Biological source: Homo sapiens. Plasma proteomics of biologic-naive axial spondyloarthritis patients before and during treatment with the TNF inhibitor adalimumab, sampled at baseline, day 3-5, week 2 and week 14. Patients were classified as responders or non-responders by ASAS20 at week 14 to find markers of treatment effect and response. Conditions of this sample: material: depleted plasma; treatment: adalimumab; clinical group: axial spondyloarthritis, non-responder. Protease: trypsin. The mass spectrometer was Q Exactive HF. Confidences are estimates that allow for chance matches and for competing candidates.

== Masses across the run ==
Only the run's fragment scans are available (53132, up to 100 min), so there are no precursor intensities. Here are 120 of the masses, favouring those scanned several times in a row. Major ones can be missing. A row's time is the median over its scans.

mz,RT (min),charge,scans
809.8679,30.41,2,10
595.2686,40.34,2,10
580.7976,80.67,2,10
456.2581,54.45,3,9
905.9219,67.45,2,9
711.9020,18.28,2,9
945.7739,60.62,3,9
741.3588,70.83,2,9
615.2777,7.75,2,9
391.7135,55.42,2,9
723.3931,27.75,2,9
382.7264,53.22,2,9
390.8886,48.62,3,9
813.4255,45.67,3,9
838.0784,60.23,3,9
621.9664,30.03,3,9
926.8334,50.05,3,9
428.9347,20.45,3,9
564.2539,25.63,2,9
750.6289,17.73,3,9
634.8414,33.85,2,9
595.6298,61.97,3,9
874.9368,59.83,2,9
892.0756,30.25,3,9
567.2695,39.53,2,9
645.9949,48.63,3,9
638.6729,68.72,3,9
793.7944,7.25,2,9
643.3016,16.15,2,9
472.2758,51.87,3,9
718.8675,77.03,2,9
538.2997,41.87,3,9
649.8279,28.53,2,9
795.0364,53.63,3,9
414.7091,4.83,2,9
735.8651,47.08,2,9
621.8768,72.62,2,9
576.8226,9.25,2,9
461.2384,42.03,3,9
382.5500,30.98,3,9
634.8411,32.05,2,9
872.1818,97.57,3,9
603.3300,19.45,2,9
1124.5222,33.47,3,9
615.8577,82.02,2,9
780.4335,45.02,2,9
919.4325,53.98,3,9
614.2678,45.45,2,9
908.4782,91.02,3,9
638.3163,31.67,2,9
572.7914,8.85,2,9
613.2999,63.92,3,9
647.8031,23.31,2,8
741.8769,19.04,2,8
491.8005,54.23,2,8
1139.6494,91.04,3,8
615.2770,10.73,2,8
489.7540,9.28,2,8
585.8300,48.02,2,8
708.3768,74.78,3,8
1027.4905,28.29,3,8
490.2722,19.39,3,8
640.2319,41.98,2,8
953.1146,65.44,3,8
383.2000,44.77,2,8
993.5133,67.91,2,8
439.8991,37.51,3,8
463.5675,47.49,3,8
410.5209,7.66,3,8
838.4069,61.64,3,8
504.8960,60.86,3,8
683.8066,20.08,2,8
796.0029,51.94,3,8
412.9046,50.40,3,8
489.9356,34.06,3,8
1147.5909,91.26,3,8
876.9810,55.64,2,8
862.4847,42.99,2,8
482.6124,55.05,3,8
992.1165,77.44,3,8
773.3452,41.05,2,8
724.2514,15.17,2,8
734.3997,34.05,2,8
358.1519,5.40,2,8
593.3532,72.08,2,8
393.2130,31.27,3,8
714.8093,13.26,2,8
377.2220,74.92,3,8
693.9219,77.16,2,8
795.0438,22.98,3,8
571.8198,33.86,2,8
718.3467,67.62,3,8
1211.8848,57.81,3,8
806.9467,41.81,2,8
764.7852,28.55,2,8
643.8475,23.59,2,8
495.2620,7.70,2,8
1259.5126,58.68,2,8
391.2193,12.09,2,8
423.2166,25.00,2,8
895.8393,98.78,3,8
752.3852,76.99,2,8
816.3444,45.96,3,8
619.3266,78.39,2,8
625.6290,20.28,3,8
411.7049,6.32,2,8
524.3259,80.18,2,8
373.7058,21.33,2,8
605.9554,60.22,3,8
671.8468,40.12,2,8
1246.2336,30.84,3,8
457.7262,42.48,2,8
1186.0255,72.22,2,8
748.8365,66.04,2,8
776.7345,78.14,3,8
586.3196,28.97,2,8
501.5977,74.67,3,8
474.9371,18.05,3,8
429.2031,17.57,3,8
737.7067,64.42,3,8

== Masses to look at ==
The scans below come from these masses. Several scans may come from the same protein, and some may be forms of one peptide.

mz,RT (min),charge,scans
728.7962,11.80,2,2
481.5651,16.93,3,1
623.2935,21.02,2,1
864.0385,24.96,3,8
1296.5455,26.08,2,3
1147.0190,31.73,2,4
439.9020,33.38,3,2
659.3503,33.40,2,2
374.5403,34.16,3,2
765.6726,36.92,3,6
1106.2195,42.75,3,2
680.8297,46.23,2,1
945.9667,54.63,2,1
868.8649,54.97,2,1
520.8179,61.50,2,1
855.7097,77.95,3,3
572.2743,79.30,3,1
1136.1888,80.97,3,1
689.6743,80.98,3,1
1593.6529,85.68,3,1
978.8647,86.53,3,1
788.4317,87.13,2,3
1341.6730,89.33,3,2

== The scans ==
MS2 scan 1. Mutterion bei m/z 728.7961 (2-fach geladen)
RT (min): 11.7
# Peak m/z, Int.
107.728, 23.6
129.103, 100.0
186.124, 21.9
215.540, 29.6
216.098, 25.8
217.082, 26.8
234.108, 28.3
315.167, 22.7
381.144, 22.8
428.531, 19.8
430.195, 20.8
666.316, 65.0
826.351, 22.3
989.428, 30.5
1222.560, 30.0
ID: GKEDVHC(+57.02)YSM(+15.99)QS (prob. 0.99)
Protein: Insulin-like growth factor-binding protein 3 (IGFBP3, P17936)
Labelled peaks: 186.124: b2+, 216.098: y2-H2O+, 217.082: y2-NH3+, 234.108: y2+, 315.167: b3+, 381.144: y3+, 430.195: b4+, 666.316: b6+, 826.351: b7+

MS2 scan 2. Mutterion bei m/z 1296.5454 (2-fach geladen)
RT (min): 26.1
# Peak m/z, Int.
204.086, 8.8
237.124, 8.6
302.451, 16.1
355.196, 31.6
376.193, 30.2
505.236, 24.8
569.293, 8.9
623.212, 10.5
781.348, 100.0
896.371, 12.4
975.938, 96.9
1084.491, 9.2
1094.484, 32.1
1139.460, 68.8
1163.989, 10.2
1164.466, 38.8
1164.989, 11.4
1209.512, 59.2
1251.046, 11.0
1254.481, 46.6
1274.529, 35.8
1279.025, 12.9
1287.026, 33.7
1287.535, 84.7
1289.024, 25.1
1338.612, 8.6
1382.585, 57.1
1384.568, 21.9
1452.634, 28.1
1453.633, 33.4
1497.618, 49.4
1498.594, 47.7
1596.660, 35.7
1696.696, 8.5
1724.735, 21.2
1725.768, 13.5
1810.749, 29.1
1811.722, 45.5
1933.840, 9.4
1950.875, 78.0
ID: TYC(+57.02)SEPEKVDKDNEDFQ(+0.98)ESNR isolated at M+1 (prob. 0.90)
Protein: Ceruloplasmin (CP, P00450)
Labelled peaks: 237.124: a2+, 355.196: PEK internal, 376.193: y3+, 505.236: y4+, 569.293: PEKVD internal, 623.212: b5-H2O+, 781.348: y6+, 896.371: y7+, 975.938: y16++, 1094.484: b9+, 1139.460: y9+, 1163.989: y19++, 1209.512: b10+, 1254.481: y10+, 1287.026: precursor-H2O++, 1287.535: precursor-NH3++, 1382.585: y11+, 1452.634: b12+, 1453.633: b12+ M+1, 1497.618: y12+, 1596.660: y13+, 1810.749: b15+, 1933.840: y16-NH3+, 1950.875: y16+

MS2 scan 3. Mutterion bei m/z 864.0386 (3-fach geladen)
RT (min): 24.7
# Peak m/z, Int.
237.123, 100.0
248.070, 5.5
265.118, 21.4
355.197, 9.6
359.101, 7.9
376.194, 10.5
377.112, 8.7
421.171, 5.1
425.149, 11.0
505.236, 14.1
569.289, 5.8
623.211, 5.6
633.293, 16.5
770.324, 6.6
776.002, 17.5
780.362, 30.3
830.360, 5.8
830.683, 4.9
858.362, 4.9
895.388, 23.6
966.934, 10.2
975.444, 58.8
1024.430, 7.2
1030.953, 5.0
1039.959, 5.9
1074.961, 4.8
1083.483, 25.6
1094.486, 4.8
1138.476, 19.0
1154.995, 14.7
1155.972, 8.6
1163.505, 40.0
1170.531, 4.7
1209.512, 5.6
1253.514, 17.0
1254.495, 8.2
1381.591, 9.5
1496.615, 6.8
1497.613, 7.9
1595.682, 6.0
ID: TYC(+57.02)SEPEKVDKDNEDFQESNR (prob. 0.99)
Protein: Ceruloplasmin (CP, P00450)
Labelled peaks: 237.123: a2+, 248.070: C(+57.02)S internal, 265.118: b2+, 355.197: PEK internal, 359.101: C(+57.02)SE-H2O internal, 376.194: y3+, 377.112: C(+57.02)SE internal, 425.149: b3+, 505.236: y4+, 569.289: PEKVD internal, 623.211: b5-H2O+, 633.293: y5+, 776.002: y19+++, 780.362: y6+, 830.360: y20+++, 858.362: precursor-NH3+++, 895.388: y7+, 966.934: y16-NH3++, 975.444: y16++, 1024.430: y8+, 1030.953: y17-H2O++, 1039.959: y17++, 1074.961: y18-NH3++, 1083.483: y18++, 1094.486: b9+, 1138.476: y9+, 1154.995: y19-NH3++, 1163.505: y19++, 1209.512: b10+, 1253.514: y10+, 1381.591: y11+, 1496.615: y12+, 1497.613: y12+ M+1, 1595.682: y13+

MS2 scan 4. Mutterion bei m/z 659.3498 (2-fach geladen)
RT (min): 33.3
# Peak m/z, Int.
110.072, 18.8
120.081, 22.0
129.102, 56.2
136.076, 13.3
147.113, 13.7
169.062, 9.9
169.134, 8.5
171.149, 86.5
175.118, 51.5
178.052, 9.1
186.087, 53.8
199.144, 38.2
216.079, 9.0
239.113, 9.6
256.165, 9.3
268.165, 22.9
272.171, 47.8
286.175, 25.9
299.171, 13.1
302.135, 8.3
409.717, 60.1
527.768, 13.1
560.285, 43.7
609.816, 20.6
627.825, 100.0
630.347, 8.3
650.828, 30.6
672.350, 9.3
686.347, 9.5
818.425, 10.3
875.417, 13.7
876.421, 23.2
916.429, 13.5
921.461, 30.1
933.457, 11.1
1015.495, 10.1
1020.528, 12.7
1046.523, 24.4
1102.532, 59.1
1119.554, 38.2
ID: VVSVDENFRPR (prob. 0.99)
Protein: Pregnancy zone protein (PZP, P20742)
Labelled peaks: 120.081: imm F, 171.149: a2+, 175.118: y1+, 199.144: b2+, 268.165: b3-H2O+, 272.171: y2+, 286.175: b3+, 302.135: SVD internal, 409.717: y6++, 560.285: y9++, 609.816: y10++, 650.828: precursor-NH3++, 672.350: y5-NH3+, 818.425: y6+, 916.429: y7-NH3+, 933.457: y7+, 1015.495: y8-NH3+, 1046.523: b9+, 1102.532: y9-NH3+, 1119.554: y9+

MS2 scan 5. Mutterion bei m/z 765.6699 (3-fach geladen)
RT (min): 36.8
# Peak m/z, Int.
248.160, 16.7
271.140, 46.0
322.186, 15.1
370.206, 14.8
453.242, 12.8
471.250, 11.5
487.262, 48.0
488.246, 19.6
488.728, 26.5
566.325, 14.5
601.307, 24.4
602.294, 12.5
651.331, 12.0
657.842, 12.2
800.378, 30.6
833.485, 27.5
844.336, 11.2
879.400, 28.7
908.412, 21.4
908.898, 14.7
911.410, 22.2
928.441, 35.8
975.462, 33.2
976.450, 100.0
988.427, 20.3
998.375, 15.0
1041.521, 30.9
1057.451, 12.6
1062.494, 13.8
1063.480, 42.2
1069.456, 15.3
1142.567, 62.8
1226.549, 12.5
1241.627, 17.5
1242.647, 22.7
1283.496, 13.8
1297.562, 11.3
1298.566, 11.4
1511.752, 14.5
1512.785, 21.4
ID: FN(+0.98)KNNEGTYYSPNYN(+0.98)PQSR (prob. 0.15); FNKN(+0.98)NEGTYYSPNYN(+0.98)PQSR (prob. 0.15); FN(+0.98)KNNEGTYYSPN(+0.98)YNPQSR (prob. 0.15); FNKNN(+0.98)EGTYYSPNYN(+0.98)PQSR (prob. 0.15); none of these (prob. 0.40)
The site of the modification is ambiguous.
Protein: Ceruloplasmin (CP, P00450), if the peptide is right
Labelled peaks for the first candidate: 487.262: y4+, 488.728: y8++, 602.294: y5+, 879.400: y7+, 976.450: y8+, 1063.480: y9+, 1069.456: b9+, 1226.549: y10+

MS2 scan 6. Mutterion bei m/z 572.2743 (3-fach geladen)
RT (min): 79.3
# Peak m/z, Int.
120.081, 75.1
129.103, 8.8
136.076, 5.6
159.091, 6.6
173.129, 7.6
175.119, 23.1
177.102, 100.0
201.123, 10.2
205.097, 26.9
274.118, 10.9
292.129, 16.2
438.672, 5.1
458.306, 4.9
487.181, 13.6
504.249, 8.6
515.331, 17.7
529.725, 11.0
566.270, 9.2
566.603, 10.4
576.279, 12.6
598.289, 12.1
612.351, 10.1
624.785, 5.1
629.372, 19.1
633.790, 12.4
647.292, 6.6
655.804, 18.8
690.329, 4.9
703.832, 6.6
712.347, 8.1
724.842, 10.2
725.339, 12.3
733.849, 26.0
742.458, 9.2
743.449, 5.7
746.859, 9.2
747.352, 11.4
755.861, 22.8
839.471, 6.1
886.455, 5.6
ID: GFSLDEATNLNGGLLR and a calcium ion in place of two protons (+37.947 Da), position not fixed by the fragments (prob. 0.90)
Protein: Inter-alpha-trypsin inhibitor heavy chain H1 (ITIH1, P19827)
Labelled peaks: 120.081: imm F, 173.129: SL-CO internal, 175.119: y1+, 177.102: a2+, 201.123: SL internal, 205.097: b2+, 274.118: b3-H2O+, 292.129: b3+, 458.306: y4+, 515.331: y5+, 566.270: precursor-H2O+++, 566.603: precursor-NH3+++, 598.289: y11++, 612.351: y6-NH3+, 629.372: y6+, 647.292: y12-NH3++, 655.804: y12++, 703.832: y13-NH3++, 712.347: y13++, 742.458: y7+, 746.859: y14-H2O++, 747.352: y14-NH3++, 755.861: y14++, 839.471: y8-NH3+

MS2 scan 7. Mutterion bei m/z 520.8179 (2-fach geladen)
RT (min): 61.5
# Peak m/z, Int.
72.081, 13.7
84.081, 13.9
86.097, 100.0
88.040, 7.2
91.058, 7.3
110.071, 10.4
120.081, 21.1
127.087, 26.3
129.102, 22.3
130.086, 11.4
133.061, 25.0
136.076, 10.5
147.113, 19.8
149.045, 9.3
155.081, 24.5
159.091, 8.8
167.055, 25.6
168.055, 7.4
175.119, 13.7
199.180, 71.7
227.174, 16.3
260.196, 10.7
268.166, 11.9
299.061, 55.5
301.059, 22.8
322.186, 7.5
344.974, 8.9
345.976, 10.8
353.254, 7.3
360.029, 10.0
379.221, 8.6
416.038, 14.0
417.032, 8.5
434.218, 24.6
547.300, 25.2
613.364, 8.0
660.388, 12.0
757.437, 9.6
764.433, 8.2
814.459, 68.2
ID: LIGPLIVC(+57.02)R (prob. 0.99)
Protein: Ceruloplasmin (CP, P00450)
Labelled peaks: 72.081: imm V, 86.097: imm L/I, 127.087: GP-CO internal, 155.081: GP internal, 175.119: y1+, 199.180: a2+, 227.174: b2+, 268.166: IGP internal, 322.186: y5-NH3++, 379.221: y6++, 434.218: y3+, 547.300: y4+, 660.388: y5+, 757.437: y6+, 814.459: y7+

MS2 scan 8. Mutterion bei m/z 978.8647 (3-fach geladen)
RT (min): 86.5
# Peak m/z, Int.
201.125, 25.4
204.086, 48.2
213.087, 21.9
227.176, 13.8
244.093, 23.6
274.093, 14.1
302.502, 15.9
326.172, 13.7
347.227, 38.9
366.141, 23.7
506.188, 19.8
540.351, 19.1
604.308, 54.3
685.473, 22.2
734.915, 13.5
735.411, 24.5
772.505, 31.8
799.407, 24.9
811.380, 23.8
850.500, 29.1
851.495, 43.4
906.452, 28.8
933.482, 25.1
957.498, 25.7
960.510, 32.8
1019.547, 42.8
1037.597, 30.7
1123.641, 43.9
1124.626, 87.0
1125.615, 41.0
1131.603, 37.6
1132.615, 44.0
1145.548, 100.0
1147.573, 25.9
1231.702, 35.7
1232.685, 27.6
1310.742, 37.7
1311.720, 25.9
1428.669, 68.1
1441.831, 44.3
ID: AVDQSVLLMKPEAELSVSSVYN(+0.98)LLTVK (prob. 0.85); none of these (prob. 0.15)
Protein: Pregnancy zone protein (PZP, P20742)
Labelled peaks: 347.227: y3+, 851.495: y7+, 957.498: b9+, 1037.597: y9+, 1124.626: y10+, 1310.742: y12+, 1311.720: b12+

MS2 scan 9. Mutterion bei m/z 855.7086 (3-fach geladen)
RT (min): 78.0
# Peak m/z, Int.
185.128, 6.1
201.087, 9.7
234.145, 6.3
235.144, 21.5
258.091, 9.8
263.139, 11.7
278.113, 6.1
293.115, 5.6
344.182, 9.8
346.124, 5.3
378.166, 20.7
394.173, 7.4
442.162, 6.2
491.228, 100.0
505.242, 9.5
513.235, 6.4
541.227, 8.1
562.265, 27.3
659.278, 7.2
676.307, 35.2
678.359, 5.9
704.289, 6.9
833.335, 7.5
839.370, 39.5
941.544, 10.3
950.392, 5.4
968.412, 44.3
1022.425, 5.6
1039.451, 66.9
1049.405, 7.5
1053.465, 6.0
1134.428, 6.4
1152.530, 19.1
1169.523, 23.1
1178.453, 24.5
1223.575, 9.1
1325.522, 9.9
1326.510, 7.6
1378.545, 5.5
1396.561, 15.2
ID: not identified

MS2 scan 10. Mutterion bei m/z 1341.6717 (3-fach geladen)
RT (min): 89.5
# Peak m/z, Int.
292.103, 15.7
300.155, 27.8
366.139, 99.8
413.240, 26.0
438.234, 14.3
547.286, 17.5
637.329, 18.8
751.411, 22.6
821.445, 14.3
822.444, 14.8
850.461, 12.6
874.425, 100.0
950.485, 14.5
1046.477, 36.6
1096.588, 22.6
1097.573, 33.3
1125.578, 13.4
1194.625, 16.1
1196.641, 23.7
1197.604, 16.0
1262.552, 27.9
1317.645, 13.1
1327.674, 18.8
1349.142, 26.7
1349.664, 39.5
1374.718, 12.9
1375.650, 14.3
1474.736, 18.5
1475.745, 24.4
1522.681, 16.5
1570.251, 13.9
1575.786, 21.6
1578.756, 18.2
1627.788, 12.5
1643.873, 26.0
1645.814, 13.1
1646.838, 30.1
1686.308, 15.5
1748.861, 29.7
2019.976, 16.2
ID: GIEILNQVQESLPELSN(+0.98)HASILIM(+15.99)LTDGDPTEGVTDR isolated at M+1 (prob. 0.45); GIEILNQVQ(+0.98)ESLPELSN(+0.98)HASILIM(+15.99)LTDGDPTEGVTDR (prob. 0.15); GIEILNQVQ(+0.98)ESLPELSNHASILIM(+15.99)LTDGDPTEGVTDR isolated at M+1 (prob. 0.10); GIEILNQ(+0.98)VQESLPELSN(+0.98)HASILIM(+15.99)LTDGDPTEGVTDR (prob. 0.10); none of these (prob. 0.20)
Protein: Inter-alpha-trypsin inhibitor heavy chain H1 (ITIH1, P19827), if the peptide is right
Labelled peaks for the first candidate: 300.155: b3+, 413.240: b4+, 547.286: y5+, 751.411: b7-NH3+, 850.461: b8-NH3+, 874.425: y8+, 1046.477: y10+, 1262.552: y12+, 1317.645: y25-CH4SO++, 1349.664: y25++, 1375.650: y13+, 1522.681: y14+, 1627.788: y30++, 1646.838: b15-NH3+, 1748.861: y16+, 2019.976: y19+

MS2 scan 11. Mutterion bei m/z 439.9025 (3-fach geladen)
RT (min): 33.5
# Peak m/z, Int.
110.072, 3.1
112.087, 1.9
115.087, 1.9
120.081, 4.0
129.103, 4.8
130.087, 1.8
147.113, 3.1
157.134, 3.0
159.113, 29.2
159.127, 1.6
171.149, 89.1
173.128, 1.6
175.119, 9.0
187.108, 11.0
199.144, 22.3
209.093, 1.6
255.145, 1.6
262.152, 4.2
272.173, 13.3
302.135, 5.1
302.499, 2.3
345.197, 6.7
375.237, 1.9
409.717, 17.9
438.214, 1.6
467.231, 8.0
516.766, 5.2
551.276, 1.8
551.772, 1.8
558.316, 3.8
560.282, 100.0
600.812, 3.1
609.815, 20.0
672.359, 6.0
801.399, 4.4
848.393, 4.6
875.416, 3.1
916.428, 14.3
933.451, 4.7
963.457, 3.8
The same neutral mass as scan 4, at another charge and at about the same time. Shared peaks include scan 4's b2+, y1+, y2+, y6++, y7+, y9++ and y10++.
ID: VVSVDENFRPR (prob. 0.99)
Protein: Pregnancy zone protein (PZP, P20742)
Labelled peaks: 112.087: imm R-NH3, 120.081: imm F, 159.113: VS-CO internal, 171.149: a2+, 175.119: y1+, 187.108: VS internal, 199.144: b2+, 255.145: y2-NH3+, 272.173: y2+, 302.135: SVD internal, 345.197: y5++, 409.717: y6++, 467.231: y7++, 516.766: y8++, 551.276: y9-H2O++, 551.772: y9-NH3++, 558.316: y4-NH3+, 560.282: y9++, 600.812: y10-H2O++, 609.815: y10++, 672.359: y5-NH3+, 801.399: y6-NH3+, 916.428: y7-NH3+, 933.451: y7+

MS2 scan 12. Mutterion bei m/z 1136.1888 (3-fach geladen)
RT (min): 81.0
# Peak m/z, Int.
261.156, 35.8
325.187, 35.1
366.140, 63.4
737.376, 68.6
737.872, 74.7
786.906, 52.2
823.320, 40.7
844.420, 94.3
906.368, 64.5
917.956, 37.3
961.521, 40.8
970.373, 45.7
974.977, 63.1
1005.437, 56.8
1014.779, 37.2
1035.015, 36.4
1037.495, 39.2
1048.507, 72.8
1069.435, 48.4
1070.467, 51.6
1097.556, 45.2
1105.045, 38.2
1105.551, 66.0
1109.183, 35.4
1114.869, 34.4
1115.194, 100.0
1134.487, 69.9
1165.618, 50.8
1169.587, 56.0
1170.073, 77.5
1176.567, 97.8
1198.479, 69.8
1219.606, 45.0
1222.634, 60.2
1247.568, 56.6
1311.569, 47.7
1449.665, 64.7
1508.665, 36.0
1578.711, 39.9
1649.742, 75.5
ID: GRFPLYNLGFGHNVDFNFLEVM(+15.99)SM(+15.99)ENNGR (prob. 0.90)
Protein: Inter-alpha-trypsin inhibitor heavy chain H1 (ITIH1, P19827)
Labelled peaks: 737.376: b13++, 737.872: b13++ M+1, 786.906: b14++, 844.420: b15++, 906.368: y8-CH4SO+, 917.956: b16++, 961.521: b8+, 970.373: y8+, 974.977: b17++, 1005.437: y9-CH4SO+, 1048.507: b18++, 1069.435: y9+, 1105.045: b19++, 1105.551: b19++ M+1, 1114.869: precursor-CH4SO+++, 1115.194: precursor-CH4SO+++ M+1, 1134.487: y10-CH4SO+, 1165.618: b10+, 1169.587: b20++, 1198.479: y10+, 1222.634: b11+, 1247.568: y11-CH4SO+, 1311.569: y11+

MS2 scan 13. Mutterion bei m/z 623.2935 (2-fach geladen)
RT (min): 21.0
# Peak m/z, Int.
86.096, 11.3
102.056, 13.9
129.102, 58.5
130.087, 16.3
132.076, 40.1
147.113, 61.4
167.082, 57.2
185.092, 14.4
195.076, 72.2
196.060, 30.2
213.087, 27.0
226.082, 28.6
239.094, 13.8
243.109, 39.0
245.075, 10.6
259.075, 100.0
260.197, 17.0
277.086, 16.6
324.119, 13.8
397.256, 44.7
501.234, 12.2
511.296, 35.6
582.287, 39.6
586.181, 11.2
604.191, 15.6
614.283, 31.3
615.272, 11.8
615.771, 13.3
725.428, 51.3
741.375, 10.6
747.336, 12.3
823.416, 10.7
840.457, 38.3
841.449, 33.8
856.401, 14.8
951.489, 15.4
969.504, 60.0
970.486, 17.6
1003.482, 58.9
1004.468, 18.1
ID: EM(+15.99)EDTLNHLK (prob. 0.99)
Protein: Insulin-like growth factor-binding protein 3 (IGFBP3, P17936)
Labelled peaks: 86.096: imm L/I, 102.056: a1+, 129.102: y1-H2O+, 130.087: y1-NH3+, 147.113: y1+, 213.087: b2-CH4SO+, 245.075: ED internal, 259.075: b2-H2O+, 260.197: y2+, 277.086: b2+, 397.256: y3+, 511.296: y4+, 604.191: b5-H2O+, 614.283: precursor-H2O++, 725.428: y6+, 840.457: y7+, 951.489: y8-H2O+, 969.504: y8+

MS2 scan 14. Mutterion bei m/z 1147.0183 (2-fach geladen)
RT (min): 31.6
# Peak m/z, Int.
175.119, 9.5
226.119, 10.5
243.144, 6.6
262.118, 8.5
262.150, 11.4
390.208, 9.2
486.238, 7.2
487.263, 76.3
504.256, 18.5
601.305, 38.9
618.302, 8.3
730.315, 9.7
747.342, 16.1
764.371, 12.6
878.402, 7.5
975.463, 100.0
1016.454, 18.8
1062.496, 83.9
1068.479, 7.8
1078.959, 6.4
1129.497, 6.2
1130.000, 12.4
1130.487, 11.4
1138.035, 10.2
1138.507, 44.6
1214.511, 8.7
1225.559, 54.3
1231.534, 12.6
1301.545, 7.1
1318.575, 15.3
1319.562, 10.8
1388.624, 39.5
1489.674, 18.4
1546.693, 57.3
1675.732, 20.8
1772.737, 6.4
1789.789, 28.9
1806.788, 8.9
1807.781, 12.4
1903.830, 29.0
ID: FNKNNEGTYYSPNYNPQSR (prob. 0.99)
Protein: Ceruloplasmin (CP, P00450)
Labelled peaks: 175.119: y1+, 226.119: PQ internal, 243.144: NK internal, 262.118: b2+, 262.150: y2+, 390.208: b3+, 486.238: b4-H2O+, 487.263: y4+, 504.256: b4+, 601.305: y5+, 618.302: b5+, 730.315: b6-NH3+, 747.342: b6+, 764.371: y6+, 878.402: y7+, 975.463: y8+, 1016.454: b17++, 1062.496: y9+, 1068.479: b9+, 1138.507: precursor-NH3++, 1214.511: b10-NH3+, 1225.559: y10+, 1231.534: b10+, 1301.545: b11-NH3+, 1318.575: b11+, 1388.624: y11+, 1489.674: y12+, 1546.693: y13+, 1675.732: y14+, 1772.737: y15-NH3+, 1789.789: y15+, 1806.788: b15+, 1807.781: b15+ M+1, 1903.830: b16+

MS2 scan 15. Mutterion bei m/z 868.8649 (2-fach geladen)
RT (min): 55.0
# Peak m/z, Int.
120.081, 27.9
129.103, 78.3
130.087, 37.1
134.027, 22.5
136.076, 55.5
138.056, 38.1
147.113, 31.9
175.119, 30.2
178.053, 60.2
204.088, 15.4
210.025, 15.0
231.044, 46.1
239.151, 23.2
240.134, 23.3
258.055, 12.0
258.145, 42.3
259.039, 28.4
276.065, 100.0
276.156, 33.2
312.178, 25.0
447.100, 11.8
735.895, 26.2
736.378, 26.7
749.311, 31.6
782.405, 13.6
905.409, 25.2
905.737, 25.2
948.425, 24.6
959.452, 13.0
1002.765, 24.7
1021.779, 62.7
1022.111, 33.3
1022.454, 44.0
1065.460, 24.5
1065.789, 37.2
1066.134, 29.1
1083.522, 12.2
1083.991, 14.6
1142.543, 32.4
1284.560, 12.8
ID: unassigned

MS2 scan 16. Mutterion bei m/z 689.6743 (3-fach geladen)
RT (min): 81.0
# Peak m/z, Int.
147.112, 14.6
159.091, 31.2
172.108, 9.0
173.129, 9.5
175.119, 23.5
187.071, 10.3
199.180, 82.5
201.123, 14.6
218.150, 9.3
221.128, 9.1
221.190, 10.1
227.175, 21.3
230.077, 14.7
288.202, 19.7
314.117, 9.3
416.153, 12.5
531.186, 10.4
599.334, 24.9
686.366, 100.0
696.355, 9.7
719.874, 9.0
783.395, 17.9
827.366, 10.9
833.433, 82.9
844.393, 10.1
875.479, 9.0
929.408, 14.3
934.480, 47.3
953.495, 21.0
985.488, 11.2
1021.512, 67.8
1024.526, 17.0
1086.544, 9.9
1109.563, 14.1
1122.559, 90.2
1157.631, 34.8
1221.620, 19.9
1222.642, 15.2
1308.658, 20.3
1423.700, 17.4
ID: FDHTNSLNIAGLSLDFSSK isolated at M+1 (prob. 0.80); none of these (prob. 0.20)
Protein: Apolipoprotein B-100 (APOB, P04114), if the peptide is right
Labelled peaks: 147.112: y1+, 696.355: y6+, 783.395: y7+, 929.408: b8+, 953.495: y9+, 1024.526: y10+

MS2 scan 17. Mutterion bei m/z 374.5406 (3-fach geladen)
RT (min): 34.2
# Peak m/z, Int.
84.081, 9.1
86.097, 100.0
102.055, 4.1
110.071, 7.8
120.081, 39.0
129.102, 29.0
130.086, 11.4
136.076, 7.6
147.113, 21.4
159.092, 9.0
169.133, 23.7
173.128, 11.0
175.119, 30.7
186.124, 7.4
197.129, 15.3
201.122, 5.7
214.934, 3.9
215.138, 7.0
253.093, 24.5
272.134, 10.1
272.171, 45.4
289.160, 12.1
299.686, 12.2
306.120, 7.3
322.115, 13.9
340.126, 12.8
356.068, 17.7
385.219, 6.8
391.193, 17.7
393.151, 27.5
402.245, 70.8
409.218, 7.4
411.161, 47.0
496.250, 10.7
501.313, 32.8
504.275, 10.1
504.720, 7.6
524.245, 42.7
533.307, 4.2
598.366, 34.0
ID: DHSAIPVINR (prob. 0.99)
Protein: Aminopeptidase N (ANPEP, P15144)
Labelled peaks: 86.097: imm L/I, 110.071: imm H, 169.133: PV-CO internal, 175.119: y1+, 197.129: PV internal, 253.093: b2+, 272.134: y2-NH3+, 289.160: y2+, 299.686: y5++, 322.115: b3-H2O+, 340.126: b3+, 385.219: y3-NH3+, 393.151: b4-H2O+, 402.245: y3+, 409.218: HSAI internal, 411.161: b4+, 496.250: a5+, 501.313: y4+, 524.245: b5+, 598.366: y5+

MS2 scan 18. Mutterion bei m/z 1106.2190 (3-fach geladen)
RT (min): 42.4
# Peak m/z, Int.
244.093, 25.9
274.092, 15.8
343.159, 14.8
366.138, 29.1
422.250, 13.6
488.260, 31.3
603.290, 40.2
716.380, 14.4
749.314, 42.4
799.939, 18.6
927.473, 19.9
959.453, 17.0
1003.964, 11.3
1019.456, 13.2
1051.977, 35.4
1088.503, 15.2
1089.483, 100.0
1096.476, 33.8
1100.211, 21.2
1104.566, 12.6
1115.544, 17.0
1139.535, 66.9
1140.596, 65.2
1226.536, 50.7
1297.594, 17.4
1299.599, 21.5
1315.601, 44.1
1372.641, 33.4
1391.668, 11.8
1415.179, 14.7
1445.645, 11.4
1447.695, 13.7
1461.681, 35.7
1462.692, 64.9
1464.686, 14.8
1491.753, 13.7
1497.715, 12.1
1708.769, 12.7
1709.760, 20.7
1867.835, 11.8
ID: KGHVLFRPTVSQQQSC(+57.02)PTC(+57.02)STSLLN(+0.98)GHFK isolated at M+1 (prob. 0.90)
Protein: Inter-alpha-trypsin inhibitor heavy chain H1 (ITIH1, P19827)
Labelled peaks: 422.250: b4+, 488.260: y4+, 603.290: y5+, 927.473: b16++, 1100.211: precursor-NH3+++, 1104.566: y10+, 1447.695: y25++, 1462.692: y13+, 1709.760: y15+

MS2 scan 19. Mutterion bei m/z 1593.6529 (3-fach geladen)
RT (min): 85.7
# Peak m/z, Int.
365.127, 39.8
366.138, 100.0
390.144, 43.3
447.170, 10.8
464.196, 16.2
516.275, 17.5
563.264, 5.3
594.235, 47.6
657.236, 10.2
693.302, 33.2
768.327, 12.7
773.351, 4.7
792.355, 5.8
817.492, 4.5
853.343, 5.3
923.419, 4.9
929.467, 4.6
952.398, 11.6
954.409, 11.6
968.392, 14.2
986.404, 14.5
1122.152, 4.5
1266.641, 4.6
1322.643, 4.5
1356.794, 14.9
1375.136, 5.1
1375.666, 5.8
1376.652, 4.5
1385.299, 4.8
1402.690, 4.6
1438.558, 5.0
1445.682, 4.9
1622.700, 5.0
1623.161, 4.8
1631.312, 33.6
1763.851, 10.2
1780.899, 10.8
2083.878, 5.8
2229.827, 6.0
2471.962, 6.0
ID: no confident match

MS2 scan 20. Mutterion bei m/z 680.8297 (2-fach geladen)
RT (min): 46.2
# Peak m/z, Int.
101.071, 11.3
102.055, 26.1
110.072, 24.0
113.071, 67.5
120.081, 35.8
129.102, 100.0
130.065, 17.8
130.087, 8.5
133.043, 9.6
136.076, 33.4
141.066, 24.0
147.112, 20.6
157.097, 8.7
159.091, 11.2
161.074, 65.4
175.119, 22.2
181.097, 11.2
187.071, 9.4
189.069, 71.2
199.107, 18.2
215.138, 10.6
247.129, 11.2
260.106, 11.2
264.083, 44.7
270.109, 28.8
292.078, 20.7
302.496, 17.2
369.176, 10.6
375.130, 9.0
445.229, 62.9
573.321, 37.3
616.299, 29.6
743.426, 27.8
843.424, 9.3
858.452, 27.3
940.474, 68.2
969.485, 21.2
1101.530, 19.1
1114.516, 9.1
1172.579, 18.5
ID: GMADQDGLKPTID (prob. 0.90)
Protein: Inter-alpha-trypsin inhibitor heavy chain H1 (ITIH1, P19827)
Labelled peaks: 101.071: imm Q, 161.074: a2+, 189.069: b2+, 247.129: y2+, 260.106: b3+, 375.130: b4+, 445.229: y4+, 573.321: y5+, 743.426: y7+, 858.452: y8+, 969.485: y9-NH3+, 1101.530: y10+, 1114.516: b11+, 1172.579: y11+

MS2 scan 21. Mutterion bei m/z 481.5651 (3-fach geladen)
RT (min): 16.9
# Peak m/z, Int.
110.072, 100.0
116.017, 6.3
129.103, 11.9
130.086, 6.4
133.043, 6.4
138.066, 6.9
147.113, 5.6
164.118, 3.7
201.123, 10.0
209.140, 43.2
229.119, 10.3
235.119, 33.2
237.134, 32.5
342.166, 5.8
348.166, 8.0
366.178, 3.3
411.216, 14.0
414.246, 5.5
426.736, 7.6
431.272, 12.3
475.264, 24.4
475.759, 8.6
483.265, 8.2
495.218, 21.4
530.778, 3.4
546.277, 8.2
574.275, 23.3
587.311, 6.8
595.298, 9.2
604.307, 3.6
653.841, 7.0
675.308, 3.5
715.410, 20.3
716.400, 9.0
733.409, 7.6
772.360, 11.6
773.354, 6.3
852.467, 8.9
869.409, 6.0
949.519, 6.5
ID: RVTGC(+57.02)PPFDEHK (prob. 0.90)
Protein: von Willebrand factor (VWF, P04275)
Labelled peaks: 110.072: imm H, 129.103: y1-H2O+, 130.086: y1-NH3+, 133.043: imm C(cam), 147.113: y1+, 414.246: b4+, 546.277: a5+, 574.275: b5+, 675.308: y5+, 772.360: y6+, 869.409: y7+

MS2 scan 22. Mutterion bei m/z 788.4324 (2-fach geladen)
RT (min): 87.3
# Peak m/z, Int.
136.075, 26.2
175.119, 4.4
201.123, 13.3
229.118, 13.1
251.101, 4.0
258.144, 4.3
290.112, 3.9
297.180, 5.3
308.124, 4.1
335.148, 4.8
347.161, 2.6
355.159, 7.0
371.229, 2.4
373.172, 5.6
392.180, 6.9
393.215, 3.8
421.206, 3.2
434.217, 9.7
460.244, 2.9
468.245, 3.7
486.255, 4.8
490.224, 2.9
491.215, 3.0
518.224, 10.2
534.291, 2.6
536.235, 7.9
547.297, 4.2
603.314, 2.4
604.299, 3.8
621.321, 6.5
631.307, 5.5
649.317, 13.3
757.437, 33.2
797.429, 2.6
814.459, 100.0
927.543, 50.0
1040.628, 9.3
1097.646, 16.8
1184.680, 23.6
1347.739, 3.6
Relative to scan 7, this peptide measures about 535.23 Da heavier. The peaks in common include that scan's y1+, y3+, y4+, y6+ and y7+.
ID: DLYSGLIGPLIVC(+57.02)R (prob. 0.99)
Protein: Ceruloplasmin (CP, P00450)
Labelled peaks: 136.075: imm Y, 175.119: y1+, 201.123: a2+, 229.118: b2+, 251.101: YS internal, 258.144: SGL internal, 290.112: YSG-H2O internal, 308.124: YSG internal, 335.148: y2+, 371.229: SGLI internal, 392.180: b3+, 421.206: LYSG internal, 434.217: y3+, 518.224: b5-H2O+, 536.235: b5+, 547.297: y4+, 621.321: a6+, 631.307: b6-H2O+, 649.317: b6+, 757.437: y6+, 797.429: y7-NH3+, 814.459: y7+, 927.543: y8+, 1040.628: y9+, 1097.646: y10+, 1184.680: y11+, 1347.739: y12+

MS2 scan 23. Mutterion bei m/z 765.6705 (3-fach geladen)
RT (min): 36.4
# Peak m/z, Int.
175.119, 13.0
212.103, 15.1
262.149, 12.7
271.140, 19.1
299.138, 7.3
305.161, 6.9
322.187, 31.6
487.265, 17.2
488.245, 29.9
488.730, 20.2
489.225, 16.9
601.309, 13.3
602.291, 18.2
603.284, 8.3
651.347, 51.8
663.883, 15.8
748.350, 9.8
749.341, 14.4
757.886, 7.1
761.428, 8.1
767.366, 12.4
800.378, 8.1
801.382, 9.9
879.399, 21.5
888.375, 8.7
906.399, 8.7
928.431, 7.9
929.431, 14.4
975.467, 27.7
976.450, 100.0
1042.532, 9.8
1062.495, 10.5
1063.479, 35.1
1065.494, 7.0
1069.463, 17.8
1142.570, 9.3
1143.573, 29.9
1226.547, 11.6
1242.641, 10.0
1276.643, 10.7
ID: FN(+0.98)KNNEGTYYSPNYNPQ(+0.98)SR (prob. 0.25); FNKN(+0.98)NEGTYYSPNYNPQ(+0.98)SR (prob. 0.15); FNKNN(+0.98)EGTYYSPNYNPQ(+0.98)SR (prob. 0.15); FN(+0.98)KNNEGTYYSPNYN(+0.98)PQSR (prob. 0.10); none of these (prob. 0.35)
The site of the modification is ambiguous.
Protein: Ceruloplasmin (CP, P00450), if the peptide is right
Labelled peaks for the first candidate: 175.119: y1+, 212.103: PN internal, 262.149: y2+, 299.138: SPN internal, 488.245: y4+, 488.730: y8++, 602.291: y5+, 879.399: y7+, 888.375: b8-H2O+, 906.399: b8+, 976.450: y8+, 1063.479: y9+, 1069.463: b9+, 1226.547: y10+

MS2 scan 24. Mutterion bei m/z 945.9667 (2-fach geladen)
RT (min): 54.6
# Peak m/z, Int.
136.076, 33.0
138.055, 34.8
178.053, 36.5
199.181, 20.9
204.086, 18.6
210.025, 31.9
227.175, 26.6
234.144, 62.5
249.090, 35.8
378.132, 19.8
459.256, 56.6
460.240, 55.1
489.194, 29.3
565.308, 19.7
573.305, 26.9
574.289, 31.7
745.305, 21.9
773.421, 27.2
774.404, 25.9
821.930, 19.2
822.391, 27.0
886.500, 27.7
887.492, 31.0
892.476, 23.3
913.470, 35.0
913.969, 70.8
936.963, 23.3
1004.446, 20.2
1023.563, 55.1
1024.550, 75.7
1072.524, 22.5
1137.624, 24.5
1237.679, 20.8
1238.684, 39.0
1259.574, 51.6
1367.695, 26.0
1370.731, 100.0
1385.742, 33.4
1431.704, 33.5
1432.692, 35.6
ID: TM(+15.99)EQFTIHLTVN(+0.98)PQSK (prob. 0.60); TM(+15.99)EQFTIHLTVNPQ(+0.98)SK (prob. 0.35)
The site of the modification is ambiguous.
Protein: Inter-alpha-trypsin inhibitor heavy chain H1 (ITIH1, P19827)
Labelled peaks for the first candidate: 234.144: y2+, 249.090: b2+, 378.132: b3+, 459.256: y4+, 574.289: y5+, 774.404: y7+, 821.930: y14++, 887.492: y8+, 913.969: precursor-CH4SO++, 936.963: precursor-H2O++, 1004.446: b8+, 1024.550: y9+, 1137.624: y10+, 1238.684: y11+, 1385.742: y12+, 1432.692: b12+

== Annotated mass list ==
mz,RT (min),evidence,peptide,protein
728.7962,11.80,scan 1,GKEDVHC(+57.02)YSM(+15.99)QS,IGFBP3
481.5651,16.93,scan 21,RVTGC(+57.02)PPFDEHK,VWF
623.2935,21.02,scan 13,EM(+15.99)EDTLNHLK,IGFBP3
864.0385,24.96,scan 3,TYC(+57.02)SEPEKVDKDNEDFQESNR,CP
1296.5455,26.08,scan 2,TYC(+57.02)SEPEKVDKDNEDFQ(+0.98)ESNR isolated at M+1,CP
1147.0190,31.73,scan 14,FNKNNEGTYYSPNYNPQSR,CP
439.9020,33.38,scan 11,VVSVDENFRPR,PZP
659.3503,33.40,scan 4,VVSVDENFRPR,PZP
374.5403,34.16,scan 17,DHSAIPVINR,ANPEP
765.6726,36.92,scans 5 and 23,FN(+0.98)KNNEGTYYSPNYNPQ(+0.98)SR (only a guess),"CP, if the peptide is right"
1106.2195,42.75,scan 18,KGHVLFRPTVSQQQSC(+57.02)PTC(+57.02)STSLLN(+0.98)GHFK isolated at M+1,ITIH1
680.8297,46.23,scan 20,GMADQDGLKPTID,ITIH1
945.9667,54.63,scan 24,TM(+15.99)EQFTIHLTVN(+0.98)PQSK (site uncertain),ITIH1
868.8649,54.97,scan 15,not assigned,-
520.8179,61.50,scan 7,LIGPLIVC(+57.02)R,CP
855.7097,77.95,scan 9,not assigned,-
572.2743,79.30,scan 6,"GFSLDEATNLNGGLLR, carrying a calcium ion in place of two protons (+37.947 Da) at an undetermined site",ITIH1
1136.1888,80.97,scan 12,GRFPLYNLGFGHNVDFNFLEVM(+15.99)SM(+15.99)ENNGR,ITIH1
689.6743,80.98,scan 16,FDHTNSLNIAGLSLDFSSK isolated at M+1 (uncertain),"APOB, if the peptide is right"
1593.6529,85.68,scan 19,not assigned,-
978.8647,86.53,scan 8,AVDQSVLLMKPEAELSVSSVYN(+0.98)LLTVK,PZP
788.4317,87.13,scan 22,DLYSGLIGPLIVC(+57.02)R,CP
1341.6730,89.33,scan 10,GIEILNQVQESLPELSN(+0.98)HASILIM(+15.99)LTDGDPTEGVTDR isolated at M+1 (only a guess),"ITIH1, if the peptide is right"

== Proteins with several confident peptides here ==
- Scans 1 and 13: 2 peptides of Insulin-like growth factor-binding protein 3 (IGFBP3, P17936). These scans cover residues 216-225 and 279-290 of its 291 residues.
- Scans 2, 3, 7, 14 and 22: 4 peptides of Ceruloplasmin (CP, P00450). These scans cover residues 238-258, 482-500 and 888-901 of its 1065 residues. Scans 5 and 23 may belong here too.
- Scans 4, 8 and 11: 2 peptides of Pregnancy zone protein (PZP, P20742). These scans cover residues 147-157 and 595-621 of its 1482 residues.
- Scans 6, 12, 18, 20 and 24: 5 peptides of Inter-alpha-trypsin inhibitor heavy chain H1 (ITIH1, P19827). These scans cover residues 142-157, 229-257, 361-376, 426-454 and 613-625 of its 911 residues. Scan 10 may belong here too.